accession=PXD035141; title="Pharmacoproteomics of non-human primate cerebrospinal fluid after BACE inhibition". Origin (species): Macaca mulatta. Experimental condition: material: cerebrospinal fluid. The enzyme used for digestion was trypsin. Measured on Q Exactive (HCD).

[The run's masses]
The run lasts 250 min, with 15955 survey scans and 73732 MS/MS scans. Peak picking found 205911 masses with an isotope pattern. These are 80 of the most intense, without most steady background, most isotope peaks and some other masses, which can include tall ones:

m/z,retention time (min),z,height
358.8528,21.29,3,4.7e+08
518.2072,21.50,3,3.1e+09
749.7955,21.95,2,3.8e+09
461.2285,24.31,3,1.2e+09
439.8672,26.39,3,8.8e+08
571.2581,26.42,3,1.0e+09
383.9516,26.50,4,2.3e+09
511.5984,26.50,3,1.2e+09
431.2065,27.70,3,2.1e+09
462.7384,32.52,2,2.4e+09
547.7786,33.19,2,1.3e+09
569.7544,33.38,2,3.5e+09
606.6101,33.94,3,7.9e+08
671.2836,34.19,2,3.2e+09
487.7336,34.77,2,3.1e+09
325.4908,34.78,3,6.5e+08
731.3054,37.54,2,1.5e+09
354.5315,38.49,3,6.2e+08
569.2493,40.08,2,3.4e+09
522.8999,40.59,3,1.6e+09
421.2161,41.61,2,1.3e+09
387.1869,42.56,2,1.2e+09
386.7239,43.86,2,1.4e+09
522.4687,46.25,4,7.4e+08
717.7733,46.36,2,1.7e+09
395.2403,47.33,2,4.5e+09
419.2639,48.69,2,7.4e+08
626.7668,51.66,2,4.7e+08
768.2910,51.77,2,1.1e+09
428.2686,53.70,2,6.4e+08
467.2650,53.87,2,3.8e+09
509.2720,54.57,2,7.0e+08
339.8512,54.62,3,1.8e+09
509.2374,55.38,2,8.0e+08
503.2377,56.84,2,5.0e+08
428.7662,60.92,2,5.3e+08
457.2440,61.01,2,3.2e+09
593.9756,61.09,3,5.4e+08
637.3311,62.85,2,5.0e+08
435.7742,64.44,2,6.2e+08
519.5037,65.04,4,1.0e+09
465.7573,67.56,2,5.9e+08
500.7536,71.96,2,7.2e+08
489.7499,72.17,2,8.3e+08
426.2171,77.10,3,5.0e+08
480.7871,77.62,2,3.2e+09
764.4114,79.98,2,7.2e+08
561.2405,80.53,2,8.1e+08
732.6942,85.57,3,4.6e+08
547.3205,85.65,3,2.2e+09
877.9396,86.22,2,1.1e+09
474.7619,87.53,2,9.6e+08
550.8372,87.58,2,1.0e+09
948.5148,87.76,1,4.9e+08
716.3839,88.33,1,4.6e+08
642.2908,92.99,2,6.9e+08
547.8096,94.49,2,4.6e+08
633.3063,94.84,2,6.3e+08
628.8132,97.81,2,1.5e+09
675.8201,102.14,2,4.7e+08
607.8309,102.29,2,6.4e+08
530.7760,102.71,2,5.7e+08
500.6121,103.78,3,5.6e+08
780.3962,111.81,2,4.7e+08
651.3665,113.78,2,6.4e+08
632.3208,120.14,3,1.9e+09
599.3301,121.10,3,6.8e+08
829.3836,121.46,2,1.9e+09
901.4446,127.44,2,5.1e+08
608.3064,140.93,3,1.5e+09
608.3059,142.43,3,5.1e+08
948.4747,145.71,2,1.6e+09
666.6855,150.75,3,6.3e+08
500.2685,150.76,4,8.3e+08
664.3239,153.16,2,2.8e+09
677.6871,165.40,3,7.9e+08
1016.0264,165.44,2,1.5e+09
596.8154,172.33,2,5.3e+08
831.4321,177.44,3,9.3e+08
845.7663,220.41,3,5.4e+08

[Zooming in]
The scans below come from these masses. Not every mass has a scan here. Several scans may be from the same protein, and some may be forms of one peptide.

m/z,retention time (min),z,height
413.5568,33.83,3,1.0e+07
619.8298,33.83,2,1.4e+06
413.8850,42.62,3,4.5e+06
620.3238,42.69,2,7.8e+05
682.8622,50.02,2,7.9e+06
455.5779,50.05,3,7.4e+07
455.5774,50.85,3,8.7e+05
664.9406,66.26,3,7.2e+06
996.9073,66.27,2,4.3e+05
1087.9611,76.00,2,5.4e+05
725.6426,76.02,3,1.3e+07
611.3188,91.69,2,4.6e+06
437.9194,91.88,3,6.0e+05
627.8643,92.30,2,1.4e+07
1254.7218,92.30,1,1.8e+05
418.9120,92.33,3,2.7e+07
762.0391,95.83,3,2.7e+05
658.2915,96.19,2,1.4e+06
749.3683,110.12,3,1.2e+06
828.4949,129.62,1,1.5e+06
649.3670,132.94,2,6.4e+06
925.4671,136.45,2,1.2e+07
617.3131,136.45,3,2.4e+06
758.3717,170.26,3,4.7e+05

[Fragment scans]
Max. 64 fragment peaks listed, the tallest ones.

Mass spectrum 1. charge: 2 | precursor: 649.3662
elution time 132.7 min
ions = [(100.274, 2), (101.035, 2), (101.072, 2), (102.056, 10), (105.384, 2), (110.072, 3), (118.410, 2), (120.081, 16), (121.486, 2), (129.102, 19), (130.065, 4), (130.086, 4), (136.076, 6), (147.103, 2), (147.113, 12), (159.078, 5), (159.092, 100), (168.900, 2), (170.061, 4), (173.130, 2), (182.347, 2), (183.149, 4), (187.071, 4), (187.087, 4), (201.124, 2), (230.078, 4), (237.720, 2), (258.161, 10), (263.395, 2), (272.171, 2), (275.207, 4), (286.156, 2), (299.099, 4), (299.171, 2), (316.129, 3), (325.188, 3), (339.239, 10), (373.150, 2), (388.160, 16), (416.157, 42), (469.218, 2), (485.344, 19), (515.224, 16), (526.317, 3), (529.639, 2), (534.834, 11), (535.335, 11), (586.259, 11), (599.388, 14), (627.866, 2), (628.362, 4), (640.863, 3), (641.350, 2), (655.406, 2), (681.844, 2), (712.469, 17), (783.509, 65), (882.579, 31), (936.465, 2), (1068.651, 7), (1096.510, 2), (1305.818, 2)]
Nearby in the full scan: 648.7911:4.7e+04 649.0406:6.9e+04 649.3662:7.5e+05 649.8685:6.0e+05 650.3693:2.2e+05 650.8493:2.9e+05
Top hit: (+43.01)-GEWVALNPLKK (0.90)
Matched peaks:
b1 101.035
immonium E 102.056
y1-H2O 129.102
y1-NH3 130.086
y1 147.113
immonium W 159.092
b2 230.078
WV-CO internal 258.161
y2 275.207
WV internal 286.156
ALN internal 299.171
EW internal 316.129
LNP internal 325.188
PLK internal 339.239
a3 388.160
b3 416.157
y4 485.344
b4 515.224
y9-NH3^2+ 526.317
y9^2+ 534.834
y9^2+ isotope 535.335
b5 586.259
y5 599.388
precursor-NH3^2+ 640.863
y6 712.469
y7 783.509
y8 882.579
y9 1068.651

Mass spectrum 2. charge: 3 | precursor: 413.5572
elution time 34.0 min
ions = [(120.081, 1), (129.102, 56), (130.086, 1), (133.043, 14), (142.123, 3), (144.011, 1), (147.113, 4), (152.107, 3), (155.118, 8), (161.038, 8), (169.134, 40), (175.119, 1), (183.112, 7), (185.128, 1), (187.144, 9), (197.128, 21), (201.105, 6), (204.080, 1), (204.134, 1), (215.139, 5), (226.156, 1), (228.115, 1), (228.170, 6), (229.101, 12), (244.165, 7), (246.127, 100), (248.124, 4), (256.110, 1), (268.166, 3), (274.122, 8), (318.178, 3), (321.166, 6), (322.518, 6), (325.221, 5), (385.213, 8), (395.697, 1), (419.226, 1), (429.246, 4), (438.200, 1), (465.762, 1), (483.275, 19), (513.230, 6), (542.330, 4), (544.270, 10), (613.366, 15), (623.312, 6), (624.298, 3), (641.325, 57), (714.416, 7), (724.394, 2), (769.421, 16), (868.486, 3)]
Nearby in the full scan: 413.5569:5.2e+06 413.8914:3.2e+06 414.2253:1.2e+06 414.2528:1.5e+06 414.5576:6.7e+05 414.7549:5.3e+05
Top hit: C(+57.02)LPVKPPENGK (0.99)
Matched peaks:
y1-H2O 129.102
y1-NH3 130.086
a1 133.043
y1 147.113
PV-CO internal 169.134
PV internal 197.128
y2 204.134
KP internal 226.156
VK internal 228.170
a2 246.127
b2-H2O 256.110
b2 274.122
y3 318.178
y6^2+ 321.166
y9^3+ 322.518
PVK internal 325.221
y7^2+ 385.213
PPEN internal 438.200
y9^2+ 483.275
y5 544.270
y6-H2O 623.312
y6-NH3 624.298
y6 641.325
y7 769.421
y8 868.486

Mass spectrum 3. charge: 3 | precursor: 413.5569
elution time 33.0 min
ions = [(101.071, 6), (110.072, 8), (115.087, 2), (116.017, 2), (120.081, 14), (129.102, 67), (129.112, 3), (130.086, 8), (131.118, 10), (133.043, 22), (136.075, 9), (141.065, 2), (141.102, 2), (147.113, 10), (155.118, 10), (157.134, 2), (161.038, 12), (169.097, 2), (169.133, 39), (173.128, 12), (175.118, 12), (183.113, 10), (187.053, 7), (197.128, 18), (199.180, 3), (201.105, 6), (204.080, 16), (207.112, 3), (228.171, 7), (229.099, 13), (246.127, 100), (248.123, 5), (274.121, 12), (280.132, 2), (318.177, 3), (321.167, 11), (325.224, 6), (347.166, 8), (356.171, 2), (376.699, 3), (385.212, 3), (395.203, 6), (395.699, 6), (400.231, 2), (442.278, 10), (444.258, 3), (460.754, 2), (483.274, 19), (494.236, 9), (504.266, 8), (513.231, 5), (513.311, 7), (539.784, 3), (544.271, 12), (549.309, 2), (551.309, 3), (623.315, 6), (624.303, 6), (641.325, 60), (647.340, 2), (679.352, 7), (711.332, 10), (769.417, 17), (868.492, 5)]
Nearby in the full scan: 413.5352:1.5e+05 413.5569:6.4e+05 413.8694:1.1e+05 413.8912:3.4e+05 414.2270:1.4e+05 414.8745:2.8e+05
Same precursor as scan 2. Recurring here: scan 2's y3, y5, y6, y6^2+, y7, y7^2+, y8 and y9^2+.
Top hit: C(+57.02)LPVKPPENGK (0.99)
Matched peaks:
y1-H2O 129.102
y1-NH3 130.086
a1 133.043
y1 147.113
PV-CO internal 169.133
PV internal 197.128
VK internal 228.171
a2 246.127
b2 274.121
y3 318.177
y6^2+ 321.167
PVK internal 325.224
y7-NH3^2+ 376.699
y7^2+ 385.212
y9^2+ 483.274
y5 544.271
y6-H2O 623.315
y6-NH3 624.303
y6 641.325
y7 769.417
y8 868.492

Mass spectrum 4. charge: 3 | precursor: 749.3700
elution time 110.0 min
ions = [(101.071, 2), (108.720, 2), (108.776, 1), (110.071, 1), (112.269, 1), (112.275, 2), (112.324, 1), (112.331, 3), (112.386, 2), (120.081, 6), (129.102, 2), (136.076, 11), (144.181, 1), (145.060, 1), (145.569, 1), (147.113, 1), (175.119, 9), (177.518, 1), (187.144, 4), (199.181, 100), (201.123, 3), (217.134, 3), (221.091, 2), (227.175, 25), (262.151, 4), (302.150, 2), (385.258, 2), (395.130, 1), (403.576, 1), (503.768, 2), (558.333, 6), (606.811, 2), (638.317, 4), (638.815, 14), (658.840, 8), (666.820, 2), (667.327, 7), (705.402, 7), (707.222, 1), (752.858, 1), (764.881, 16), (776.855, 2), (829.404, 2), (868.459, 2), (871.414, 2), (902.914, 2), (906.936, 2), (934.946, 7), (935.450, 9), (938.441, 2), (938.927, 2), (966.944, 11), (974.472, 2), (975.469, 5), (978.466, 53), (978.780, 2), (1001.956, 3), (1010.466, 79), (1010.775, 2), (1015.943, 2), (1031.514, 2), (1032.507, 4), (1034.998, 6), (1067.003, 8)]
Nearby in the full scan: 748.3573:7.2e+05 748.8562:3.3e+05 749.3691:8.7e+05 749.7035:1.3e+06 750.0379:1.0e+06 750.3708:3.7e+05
Top hit: IISGAM(+15.99)EPDREYYFGQVVR (0.99)
Matched peaks:
immonium Q 101.071
immonium F 120.081
immonium Y 136.076
SG internal 145.060
y1 175.119
a2 199.181
IS internal 201.123
b2 227.175
y5 558.333
y10^2+ 658.840
y6 705.402
y12^2+ 764.881
y13^2+ 829.404
y7 868.459
y14^2+ 902.914
y16-CH4SO^2+ 934.946
y16-CH4SO^2+ isotope 935.450
y15^2+ 938.441
y16^2+ 966.944
y17-CH4SO^2+ 978.466
y17-NH3^2+ 1001.956
y17^2+ 1010.466
y8 1031.514
y18^2+ 1067.003

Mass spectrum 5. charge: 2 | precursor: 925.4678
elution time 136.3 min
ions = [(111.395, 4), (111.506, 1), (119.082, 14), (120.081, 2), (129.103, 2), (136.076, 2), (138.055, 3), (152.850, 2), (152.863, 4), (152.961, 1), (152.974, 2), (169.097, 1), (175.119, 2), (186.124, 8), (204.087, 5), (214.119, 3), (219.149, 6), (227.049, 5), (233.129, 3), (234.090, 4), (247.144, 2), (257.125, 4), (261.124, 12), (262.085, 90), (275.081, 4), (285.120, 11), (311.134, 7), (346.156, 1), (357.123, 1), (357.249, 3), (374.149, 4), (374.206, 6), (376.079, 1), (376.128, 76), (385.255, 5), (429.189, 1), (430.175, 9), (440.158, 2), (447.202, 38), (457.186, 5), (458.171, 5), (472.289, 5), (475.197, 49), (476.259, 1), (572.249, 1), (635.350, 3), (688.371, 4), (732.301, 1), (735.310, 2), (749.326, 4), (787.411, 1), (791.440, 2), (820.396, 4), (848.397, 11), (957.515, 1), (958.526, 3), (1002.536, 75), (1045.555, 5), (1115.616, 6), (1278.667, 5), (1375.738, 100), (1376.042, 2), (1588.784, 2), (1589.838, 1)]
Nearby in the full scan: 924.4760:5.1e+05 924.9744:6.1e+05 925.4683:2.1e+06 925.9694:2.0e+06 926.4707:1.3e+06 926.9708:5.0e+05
Top hit: TC(+57.02)NVPYIPNGVYSPLR (0.99)
Matched peaks:
immonium Y 136.076
y1 175.119
NV-CO internal 186.124
NV internal 214.119
PY-CO internal 233.129
a2 234.090
PY internal 261.124
b2 262.085
C(+57.02)N internal 275.081
C(+57.02)NV internal 374.149
PYI internal 374.206
b3 376.128
y3 385.255
a4 447.202
b4-H2O 457.186
b4-NH3 458.171
y4 472.289
b4 475.197
b5 572.249
y5 635.350
y12^2+ 688.371
b6 735.310
y7 791.440
a7 820.396
b7 848.397
y9 1002.536
y10 1115.616
y12 1375.738

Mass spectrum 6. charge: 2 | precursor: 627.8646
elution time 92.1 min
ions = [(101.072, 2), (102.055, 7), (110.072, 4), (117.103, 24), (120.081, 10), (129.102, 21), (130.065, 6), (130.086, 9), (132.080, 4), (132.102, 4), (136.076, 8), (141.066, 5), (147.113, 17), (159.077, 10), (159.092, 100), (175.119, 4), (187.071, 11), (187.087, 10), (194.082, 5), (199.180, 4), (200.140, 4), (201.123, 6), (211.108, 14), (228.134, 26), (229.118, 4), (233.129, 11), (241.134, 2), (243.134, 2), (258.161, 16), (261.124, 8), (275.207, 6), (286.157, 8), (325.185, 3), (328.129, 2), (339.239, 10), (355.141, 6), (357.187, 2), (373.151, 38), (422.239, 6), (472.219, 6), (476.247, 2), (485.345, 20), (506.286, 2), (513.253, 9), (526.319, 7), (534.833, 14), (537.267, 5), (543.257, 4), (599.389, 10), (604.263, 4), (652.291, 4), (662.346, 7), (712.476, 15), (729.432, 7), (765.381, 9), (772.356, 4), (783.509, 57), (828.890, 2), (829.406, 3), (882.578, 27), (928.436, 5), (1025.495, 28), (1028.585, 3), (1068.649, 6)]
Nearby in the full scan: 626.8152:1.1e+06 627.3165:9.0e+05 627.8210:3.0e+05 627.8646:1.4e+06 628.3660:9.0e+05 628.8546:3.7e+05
Relative to scan 1, this peptide measures about 43.00 Da lighter. Recurring here: that scan's y2, y4, y5, y6, y7, y8, y9 and y9^2+. Shifted by that mass: scan 1's b2 to 187.071, b3 to 373.151, b4 to 472.219, b5 to 543.257.
Top hit: GEWVALNPLKK (0.99)
Matched peaks:
immonium E 102.055
y1-H2O 129.102
y1-NH3 130.086
y1 147.113
a2 159.077
immonium W 159.092
b2 187.071
WV-CO internal 258.161
y2 275.207
WV internal 286.157
PLK internal 339.239
b3-H2O 355.141
b3 373.151
b4 472.219
y4 485.345
y9-NH3^2+ 526.319
y9^2+ 534.833
b5 543.257
y5 599.389
y6 712.476
y7 783.509
y8 882.578
y9 1068.649
Probably mixed in: VQPYLDDFQK, charge 2, m/z 626.81; its peaks: b2 228.134, b3 325.185, y3 422.239, y4 537.267, y5 652.291, y6 765.381, y7 928.436, y8 1025.495

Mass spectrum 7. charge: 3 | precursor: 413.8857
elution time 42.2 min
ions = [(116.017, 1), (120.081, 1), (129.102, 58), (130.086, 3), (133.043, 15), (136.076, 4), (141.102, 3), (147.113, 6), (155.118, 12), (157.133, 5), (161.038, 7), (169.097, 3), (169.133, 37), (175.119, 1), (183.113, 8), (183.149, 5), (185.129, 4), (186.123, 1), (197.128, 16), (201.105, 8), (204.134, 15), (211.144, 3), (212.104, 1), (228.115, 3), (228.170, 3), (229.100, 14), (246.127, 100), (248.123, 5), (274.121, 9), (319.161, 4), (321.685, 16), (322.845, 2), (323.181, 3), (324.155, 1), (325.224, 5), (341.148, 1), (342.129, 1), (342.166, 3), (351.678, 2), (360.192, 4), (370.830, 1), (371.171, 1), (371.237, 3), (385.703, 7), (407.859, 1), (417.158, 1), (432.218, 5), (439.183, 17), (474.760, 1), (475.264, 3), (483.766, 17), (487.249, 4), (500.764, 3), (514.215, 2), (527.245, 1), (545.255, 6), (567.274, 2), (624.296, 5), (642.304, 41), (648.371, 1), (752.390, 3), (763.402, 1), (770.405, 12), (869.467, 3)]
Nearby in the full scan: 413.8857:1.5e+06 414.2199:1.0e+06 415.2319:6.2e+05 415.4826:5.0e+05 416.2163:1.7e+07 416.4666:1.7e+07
Compared with scan 2, the neutral mass is about 0.99 Da heavier. Recurring here: scan 2's b2, y1 and y2. Shifted by that mass, divided by the ion's charge: scan 2's y3 to 319.161, y5 to 545.255, y6 to 642.304, y7 to 770.405, y7^2+ to 385.703.
Top hit: C(+57.02)LPVKPPEN(+0.98)GK (0.99)
Matched peaks:
y1-H2O 129.102
y1-NH3 130.086
a1 133.043
y1 147.113
PV-CO internal 169.133
LP-CO internal 183.149
y2-H2O 186.123
PV internal 197.128
y2 204.134
LP internal 211.144
VK internal 228.170
a2 246.127
b2 274.121
y3 319.161
y9^3+ 322.845
PPE internal 324.155
PVK internal 325.224
PEN(+0.98) internal 342.129
b3 371.171
y7^2+ 385.703
PPEN(+0.98) internal 439.183
y9-H2O^2+ 474.760
y9^2+ 483.766
y5-H2O 527.245
y5 545.255
y6-H2O 624.296
y6 642.304
PVKPPE internal 648.371
y7-H2O 752.390
y7 770.405
y8 869.467

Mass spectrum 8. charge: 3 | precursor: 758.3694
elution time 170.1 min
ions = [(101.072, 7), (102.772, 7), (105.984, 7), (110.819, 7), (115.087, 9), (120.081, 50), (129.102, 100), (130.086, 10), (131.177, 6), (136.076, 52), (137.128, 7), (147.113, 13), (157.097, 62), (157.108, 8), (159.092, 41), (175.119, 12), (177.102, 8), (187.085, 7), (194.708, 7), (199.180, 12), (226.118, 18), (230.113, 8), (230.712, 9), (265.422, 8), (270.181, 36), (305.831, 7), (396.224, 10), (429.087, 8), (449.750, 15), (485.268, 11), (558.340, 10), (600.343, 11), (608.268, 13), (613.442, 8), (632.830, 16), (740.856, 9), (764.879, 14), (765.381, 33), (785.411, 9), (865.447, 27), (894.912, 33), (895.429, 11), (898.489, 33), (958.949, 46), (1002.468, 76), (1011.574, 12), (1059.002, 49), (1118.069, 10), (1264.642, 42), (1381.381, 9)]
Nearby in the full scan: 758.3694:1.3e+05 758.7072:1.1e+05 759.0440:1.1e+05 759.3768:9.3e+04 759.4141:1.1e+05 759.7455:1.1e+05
Top hit: (+43.01)-IISGAMEPDREYYFGQVVR (0.40)
Matched peaks:
immonium Q 101.072
immonium F 120.081
a1 129.102
immonium Y 136.076
b1 157.097
y1-H2O 157.108
y1 175.119
b2 270.181
b4-H2O 396.224
b5 485.268
y5 558.340
y12^2+ 764.879
y14^2+ 894.912
y16^2+ 958.949
y17^2+ 1002.468
y18^2+ 1059.002

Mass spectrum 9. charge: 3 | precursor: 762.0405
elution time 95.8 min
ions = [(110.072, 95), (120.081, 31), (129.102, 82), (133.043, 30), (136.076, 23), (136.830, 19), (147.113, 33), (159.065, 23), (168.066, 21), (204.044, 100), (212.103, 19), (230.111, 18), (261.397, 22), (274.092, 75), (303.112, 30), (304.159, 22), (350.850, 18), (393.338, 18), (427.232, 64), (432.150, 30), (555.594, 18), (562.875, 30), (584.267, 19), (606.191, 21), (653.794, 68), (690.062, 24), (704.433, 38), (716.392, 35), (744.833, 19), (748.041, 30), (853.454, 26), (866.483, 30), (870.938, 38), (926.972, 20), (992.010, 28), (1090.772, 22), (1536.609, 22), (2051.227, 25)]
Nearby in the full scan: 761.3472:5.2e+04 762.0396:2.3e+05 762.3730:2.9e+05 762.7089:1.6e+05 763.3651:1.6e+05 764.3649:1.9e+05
Top hit: (+43.01)-C(+57.02)VEISC(+57.02)KSPDVIHGSPISQK (0.40)
Matched peaks:
immonium H 110.072
y1-H2O 129.102
immonium C(cam) 133.043
y1 147.113
b1 204.044
b2 303.112
y8^2+ 427.232
b3 432.150
y7 716.392
y8 853.454
y17^2+ 926.972

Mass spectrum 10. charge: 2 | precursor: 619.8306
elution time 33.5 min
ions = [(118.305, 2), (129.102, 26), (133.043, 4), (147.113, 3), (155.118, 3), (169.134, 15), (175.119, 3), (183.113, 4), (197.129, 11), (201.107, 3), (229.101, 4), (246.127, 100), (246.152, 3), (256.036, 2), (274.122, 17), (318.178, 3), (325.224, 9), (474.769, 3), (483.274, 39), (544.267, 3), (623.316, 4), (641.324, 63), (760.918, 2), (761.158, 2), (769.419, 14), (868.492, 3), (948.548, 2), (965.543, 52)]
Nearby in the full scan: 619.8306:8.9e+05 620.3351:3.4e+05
The same neutral mass as scan 3, at another charge and at about the same time. Recurring here: that scan's b2, y1, y3, y5, y6, y7, y8 and y9^2+.
Top hit: C(+57.02)LPVKPPENGK (0.99)
Matched peaks:
y1-H2O 129.102
a1 133.043
y1 147.113
PV-CO internal 169.134
PV internal 197.129
a2 246.127
b2 274.122
y3 318.178
PVK internal 325.224
y9^2+ 483.274
y5 544.267
y6-H2O 623.316
y6 641.324
y7 769.419
y8 868.492
y9 965.543

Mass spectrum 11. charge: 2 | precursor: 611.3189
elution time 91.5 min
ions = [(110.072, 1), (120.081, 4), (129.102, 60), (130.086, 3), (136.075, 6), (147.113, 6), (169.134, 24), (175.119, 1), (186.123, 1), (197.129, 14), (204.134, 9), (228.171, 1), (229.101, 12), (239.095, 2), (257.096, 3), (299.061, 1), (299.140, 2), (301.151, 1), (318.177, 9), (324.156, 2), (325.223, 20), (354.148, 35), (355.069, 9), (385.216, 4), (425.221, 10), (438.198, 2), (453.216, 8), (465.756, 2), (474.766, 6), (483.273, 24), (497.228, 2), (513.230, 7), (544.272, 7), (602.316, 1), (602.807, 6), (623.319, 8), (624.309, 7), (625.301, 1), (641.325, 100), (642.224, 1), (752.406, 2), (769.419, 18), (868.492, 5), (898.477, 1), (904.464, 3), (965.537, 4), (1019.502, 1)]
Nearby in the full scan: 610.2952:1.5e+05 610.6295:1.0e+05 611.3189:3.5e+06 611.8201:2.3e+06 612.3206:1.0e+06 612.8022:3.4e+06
Relative to scan 10, this peptide measures about 17.02 Da lighter. The peaks in common include that scan's y1, y3, y5, y6, y7, y8, y9 and y9^2+. Moved by the same mass: scan 10's b2 to 257.096.
Top hit: C(+39.99)LPVKPPENGK (0.75)
Matched peaks:
y1-H2O 129.102
y1-NH3 130.086
y1 147.113
PV-CO internal 169.134
y2-H2O 186.123
PV internal 197.129
y2 204.134
VK internal 228.171
a2 229.101
b2 257.096
y3-NH3 301.151
y3 318.177
PPE internal 324.156
PVK internal 325.223
b3 354.148
y7^2+ 385.216
a4 425.221
PPEN internal 438.198
b4 453.216
y9-NH3^2+ 474.766
y9^2+ 483.273
y5 544.272
precursor-H2O^2+ 602.316
precursor-NH3^2+ 602.807
y6-H2O 623.319
y6 641.325
y7 769.419
y8 868.492
b8 904.464
y9 965.537

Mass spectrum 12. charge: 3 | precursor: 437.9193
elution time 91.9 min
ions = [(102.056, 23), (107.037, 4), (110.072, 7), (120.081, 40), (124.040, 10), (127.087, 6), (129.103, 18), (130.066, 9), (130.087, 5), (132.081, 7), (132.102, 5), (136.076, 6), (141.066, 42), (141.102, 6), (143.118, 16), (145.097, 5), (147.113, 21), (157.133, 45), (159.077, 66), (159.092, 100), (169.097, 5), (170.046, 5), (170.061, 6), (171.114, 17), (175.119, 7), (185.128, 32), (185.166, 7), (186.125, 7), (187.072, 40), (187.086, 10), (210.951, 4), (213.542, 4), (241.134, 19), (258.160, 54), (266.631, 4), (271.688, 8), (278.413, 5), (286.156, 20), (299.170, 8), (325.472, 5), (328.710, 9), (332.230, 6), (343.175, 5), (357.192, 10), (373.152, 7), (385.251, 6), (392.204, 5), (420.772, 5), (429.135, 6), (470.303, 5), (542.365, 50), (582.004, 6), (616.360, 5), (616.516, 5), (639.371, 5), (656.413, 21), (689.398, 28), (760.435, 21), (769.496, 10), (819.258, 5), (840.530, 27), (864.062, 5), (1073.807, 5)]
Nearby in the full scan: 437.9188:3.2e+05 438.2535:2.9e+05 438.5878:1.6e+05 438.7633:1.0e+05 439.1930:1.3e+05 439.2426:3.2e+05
Against scan 6, the neutral mass is about 57.02 Da heavier. Shared peaks include that scan's b2, b3 and y1. Moved by the same mass: scan 6's y2 to 332.230, y4 to 542.365, y5 to 656.413, y6 to 769.496, y7 to 840.530.
Top hit: GEWVALNPLK(+57.02)K (0.90)
Matched peaks:
immonium E 102.056
y1-H2O 129.103
y1-NH3 130.087
VA-CO internal 143.118
y1 147.113
AL-CO internal 157.133
a2 159.077
immonium W 159.092
VA internal 171.114
AL internal 185.128
b2 187.072
WV-CO internal 258.160
y4^2+ 271.688
WV internal 286.156
ALN internal 299.170
y5^2+ 328.710
y2 332.230
WVA internal 357.192
b3 373.152
y6^2+ 385.251
y7^2+ 420.772
y8^2+ 470.303
y4 542.365
y5 656.413
y6 769.496
y7 840.530

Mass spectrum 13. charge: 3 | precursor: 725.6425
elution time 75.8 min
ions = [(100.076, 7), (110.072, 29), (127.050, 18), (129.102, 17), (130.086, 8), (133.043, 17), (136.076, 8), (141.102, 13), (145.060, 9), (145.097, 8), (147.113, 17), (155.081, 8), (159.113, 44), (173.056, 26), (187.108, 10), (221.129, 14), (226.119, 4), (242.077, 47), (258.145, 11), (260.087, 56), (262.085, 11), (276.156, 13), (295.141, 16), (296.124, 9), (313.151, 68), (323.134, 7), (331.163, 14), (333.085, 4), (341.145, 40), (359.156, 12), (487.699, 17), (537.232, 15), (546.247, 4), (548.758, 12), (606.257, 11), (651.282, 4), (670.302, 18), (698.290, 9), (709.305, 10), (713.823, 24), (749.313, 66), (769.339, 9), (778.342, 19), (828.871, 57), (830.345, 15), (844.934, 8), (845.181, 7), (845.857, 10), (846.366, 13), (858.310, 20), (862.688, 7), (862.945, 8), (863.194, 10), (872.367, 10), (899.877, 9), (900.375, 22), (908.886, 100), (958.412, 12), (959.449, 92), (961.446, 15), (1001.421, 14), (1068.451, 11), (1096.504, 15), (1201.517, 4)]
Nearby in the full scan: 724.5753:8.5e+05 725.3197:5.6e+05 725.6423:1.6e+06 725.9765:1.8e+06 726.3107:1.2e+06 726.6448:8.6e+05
Top hit: GDSVC(+57.02)TESGWHPLPSC(+57.02)EEK (0.99)
Matched peaks:
immonium H 110.072
y1-H2O 129.102
y1-NH3 130.086
immonium C(cam) 133.043
a2 145.060
y1 147.113
SV-CO internal 159.113
b2 173.056
SV internal 187.108
b3-H2O 242.077
y2-H2O 258.145
b3 260.087
C(+57.02)T internal 262.085
y2 276.156
a4 331.163
b4-H2O 341.145
b4 359.156
y9^2+ 548.758
y11^2+ 670.302
y12^2+ 713.823
y6 749.313
y13-H2O^2+ 769.339
y13^2+ 778.342
y14^2+ 828.871
y15-H2O^2+ 899.877
y15-NH3^2+ 900.375
y15^2+ 908.886
y16^2+ 958.412
y8 959.449
y9 1096.504

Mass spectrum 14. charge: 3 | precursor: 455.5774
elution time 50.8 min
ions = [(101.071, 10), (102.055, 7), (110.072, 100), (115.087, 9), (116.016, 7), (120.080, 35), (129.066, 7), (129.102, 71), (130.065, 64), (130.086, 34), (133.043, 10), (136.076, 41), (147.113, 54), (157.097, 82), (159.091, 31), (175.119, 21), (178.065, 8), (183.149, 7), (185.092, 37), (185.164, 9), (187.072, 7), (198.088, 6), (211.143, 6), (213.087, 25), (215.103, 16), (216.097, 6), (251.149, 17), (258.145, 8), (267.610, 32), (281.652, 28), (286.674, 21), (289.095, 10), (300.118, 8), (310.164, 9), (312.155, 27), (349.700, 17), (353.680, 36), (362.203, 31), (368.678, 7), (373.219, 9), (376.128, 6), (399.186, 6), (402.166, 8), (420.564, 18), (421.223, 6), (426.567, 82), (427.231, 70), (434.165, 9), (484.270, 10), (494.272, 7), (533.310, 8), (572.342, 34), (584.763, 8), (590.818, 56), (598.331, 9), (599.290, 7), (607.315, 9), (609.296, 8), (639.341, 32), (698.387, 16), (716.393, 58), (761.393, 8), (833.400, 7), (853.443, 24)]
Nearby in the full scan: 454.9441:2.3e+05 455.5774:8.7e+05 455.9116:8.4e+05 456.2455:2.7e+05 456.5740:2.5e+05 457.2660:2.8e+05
Top hit: SPDVIHGSPISQK (0.99)
Matched peaks:
immonium Q 101.071
immonium H 110.072
y1-H2O 129.102
y1-NH3 130.086
y1 147.113
a2 157.097
PI-CO internal 183.149
b2 185.092
SQ-H2O internal 198.088
PI internal 211.143
PD internal 213.087
DV internal 215.103
SQ internal 216.097
IH internal 251.149
y2-NH3 258.145
y5^2+ 286.674
b3 300.118
PDV internal 312.155
y7-H2O^2+ 349.700
b7^2+ 353.680
y3 362.203
b4 399.186
y12^3+ 426.567
y8^2+ 427.231
y10^2+ 533.310
y5 572.342
y11^2+ 590.818
y12^2+ 639.341
y7-H2O 698.387
y7 716.393
y8 853.443

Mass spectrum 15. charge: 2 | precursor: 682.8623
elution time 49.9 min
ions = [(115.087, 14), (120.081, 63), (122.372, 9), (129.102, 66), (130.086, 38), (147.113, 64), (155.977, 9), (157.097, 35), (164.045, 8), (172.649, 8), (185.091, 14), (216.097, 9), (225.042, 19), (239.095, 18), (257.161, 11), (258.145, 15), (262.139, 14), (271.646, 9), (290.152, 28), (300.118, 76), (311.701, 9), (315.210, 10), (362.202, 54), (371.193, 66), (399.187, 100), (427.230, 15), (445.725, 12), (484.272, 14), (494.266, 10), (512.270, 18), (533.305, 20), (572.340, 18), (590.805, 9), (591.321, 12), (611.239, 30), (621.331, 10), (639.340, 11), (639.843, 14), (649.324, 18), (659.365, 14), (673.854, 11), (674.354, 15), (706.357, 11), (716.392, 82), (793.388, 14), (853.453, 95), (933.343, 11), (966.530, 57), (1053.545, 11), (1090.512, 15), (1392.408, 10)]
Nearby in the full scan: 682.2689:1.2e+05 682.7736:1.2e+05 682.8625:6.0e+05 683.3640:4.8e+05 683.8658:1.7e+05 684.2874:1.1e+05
The same neutral mass as scan 14, in a different charge state. Recurring here: scan 14's y1, y3, y5, y7, y8, y8^2+, y10^2+ and y12^2+.
Top hit: SPDVIHGSPISQK (0.99)
Matched peaks:
y1-H2O 129.102
y1-NH3 130.086
y1 147.113
a2 157.097
b2 185.091
SQ internal 216.097
y2-H2O 257.161
y2-NH3 258.145
b3 300.118
y3 362.202
a4 371.193
b4 399.187
y8^2+ 427.230
b9^2+ 445.725
b5-H2O 494.266
b5 512.270
y10^2+ 533.305
y5 572.340
a6 621.331
y12^2+ 639.340
y12^2+ isotope 639.843
b6 649.324
y6 659.365
precursor-H2O^2+ 673.854
precursor-NH3^2+ 674.354
b7 706.357
y7 716.392
b8 793.388
y8 853.453
y9 966.530

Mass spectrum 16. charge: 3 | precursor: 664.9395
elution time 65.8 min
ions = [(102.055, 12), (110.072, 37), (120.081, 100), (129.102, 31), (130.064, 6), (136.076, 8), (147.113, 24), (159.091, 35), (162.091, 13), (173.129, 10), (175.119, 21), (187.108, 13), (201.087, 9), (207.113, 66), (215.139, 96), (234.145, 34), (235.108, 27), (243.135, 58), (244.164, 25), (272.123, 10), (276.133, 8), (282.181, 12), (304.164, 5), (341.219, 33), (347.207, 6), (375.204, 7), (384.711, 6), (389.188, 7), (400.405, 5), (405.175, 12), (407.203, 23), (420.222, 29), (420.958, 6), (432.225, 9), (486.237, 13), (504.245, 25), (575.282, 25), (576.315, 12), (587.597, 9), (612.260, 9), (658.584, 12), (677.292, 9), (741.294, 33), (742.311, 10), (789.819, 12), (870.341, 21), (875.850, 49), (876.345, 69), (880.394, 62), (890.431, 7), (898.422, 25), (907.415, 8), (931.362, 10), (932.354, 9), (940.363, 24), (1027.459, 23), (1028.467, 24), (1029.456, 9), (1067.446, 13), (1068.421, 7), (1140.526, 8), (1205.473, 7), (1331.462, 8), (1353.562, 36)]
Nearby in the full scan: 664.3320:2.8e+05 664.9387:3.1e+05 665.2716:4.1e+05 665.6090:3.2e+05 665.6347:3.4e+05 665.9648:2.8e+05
Top hit: IEGDNEMHC(+57.02)SEDGVWSK (0.99)
Matched peaks:
immonium E 102.055
immonium H 110.072
y1-H2O 129.102
y1 147.113
immonium W 159.091
a2 215.139
y2 234.145
b2 243.135
DGV internal 272.123
y3 420.222
y5 576.315
y13^2+ 789.819
y15^2+ 875.850
y15^2+ isotope 876.345
y8 907.415
y16-H2O^2+ 931.362
y16^2+ 940.363
y9 1067.446

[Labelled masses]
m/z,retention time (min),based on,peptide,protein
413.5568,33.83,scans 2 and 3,C(+57.02)LPVKPPENGK,CFH
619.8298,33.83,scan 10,C(+57.02)LPVKPPENGK,CFH
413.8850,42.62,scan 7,C(+57.02)LPVKPPEN(+0.98)GK,CFH
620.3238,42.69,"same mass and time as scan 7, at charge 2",C(+57.02)LPVKPPEN(+0.98)GK,CFH
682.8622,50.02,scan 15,SPDVIHGSPISQK,CFH
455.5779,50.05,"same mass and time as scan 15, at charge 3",SPDVIHGSPISQK,CFH
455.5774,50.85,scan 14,SPDVIHGSPISQK,CFH
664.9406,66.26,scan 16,IEGDNEMHC(+57.02)SEDGVWSK,CFH
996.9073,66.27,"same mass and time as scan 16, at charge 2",IEGDNEMHC(+57.02)SEDGVWSK,CFH
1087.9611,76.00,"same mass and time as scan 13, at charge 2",GDSVC(+57.02)TESGWHPLPSC(+57.02)EEK,CFH
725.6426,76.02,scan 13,GDSVC(+57.02)TESGWHPLPSC(+57.02)EEK,CFH
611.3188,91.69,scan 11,C(+39.99)LPVKPPENGK (uncertain),"CFH, if the peptide is right"
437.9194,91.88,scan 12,GEWVALNPLK(+57.02)K,CFH
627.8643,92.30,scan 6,GEWVALNPLKK,CFH
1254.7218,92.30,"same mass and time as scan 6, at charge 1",GEWVALNPLKK,CFH
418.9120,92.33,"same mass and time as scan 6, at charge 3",GEWVALNPLKK,CFH
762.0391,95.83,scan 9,(+43.01)-C(+57.02)VEISC(+57.02)KSPDVIHGSPISQK (only a guess),"CFH, if the peptide is right"
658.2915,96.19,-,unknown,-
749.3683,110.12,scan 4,IISGAM(+15.99)EPDREYYFGQVVR,CFH
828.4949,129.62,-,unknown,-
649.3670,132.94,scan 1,(+43.01)-GEWVALNPLKK,CFH
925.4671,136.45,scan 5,TC(+57.02)NVPYIPNGVYSPLR,CFH
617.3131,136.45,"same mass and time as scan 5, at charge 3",TC(+57.02)NVPYIPNGVYSPLR,CFH
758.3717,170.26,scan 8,(+43.01)-IISGAMEPDREYYFGQVVR (only a guess),"CFH, if the peptide is right"

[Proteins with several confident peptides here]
- Scans 1, 2, 3, 4, 5, 6, 7, 10, 12, 13, 14, 15 and 16: 7 peptides of Complement factor H (CFH, H9H3P6). These scans cover residues 69-79, 146-175, 184-200, 212-224 and 247-281 of its 1235 residues. Scans 8, 9 and 11 may belong here too.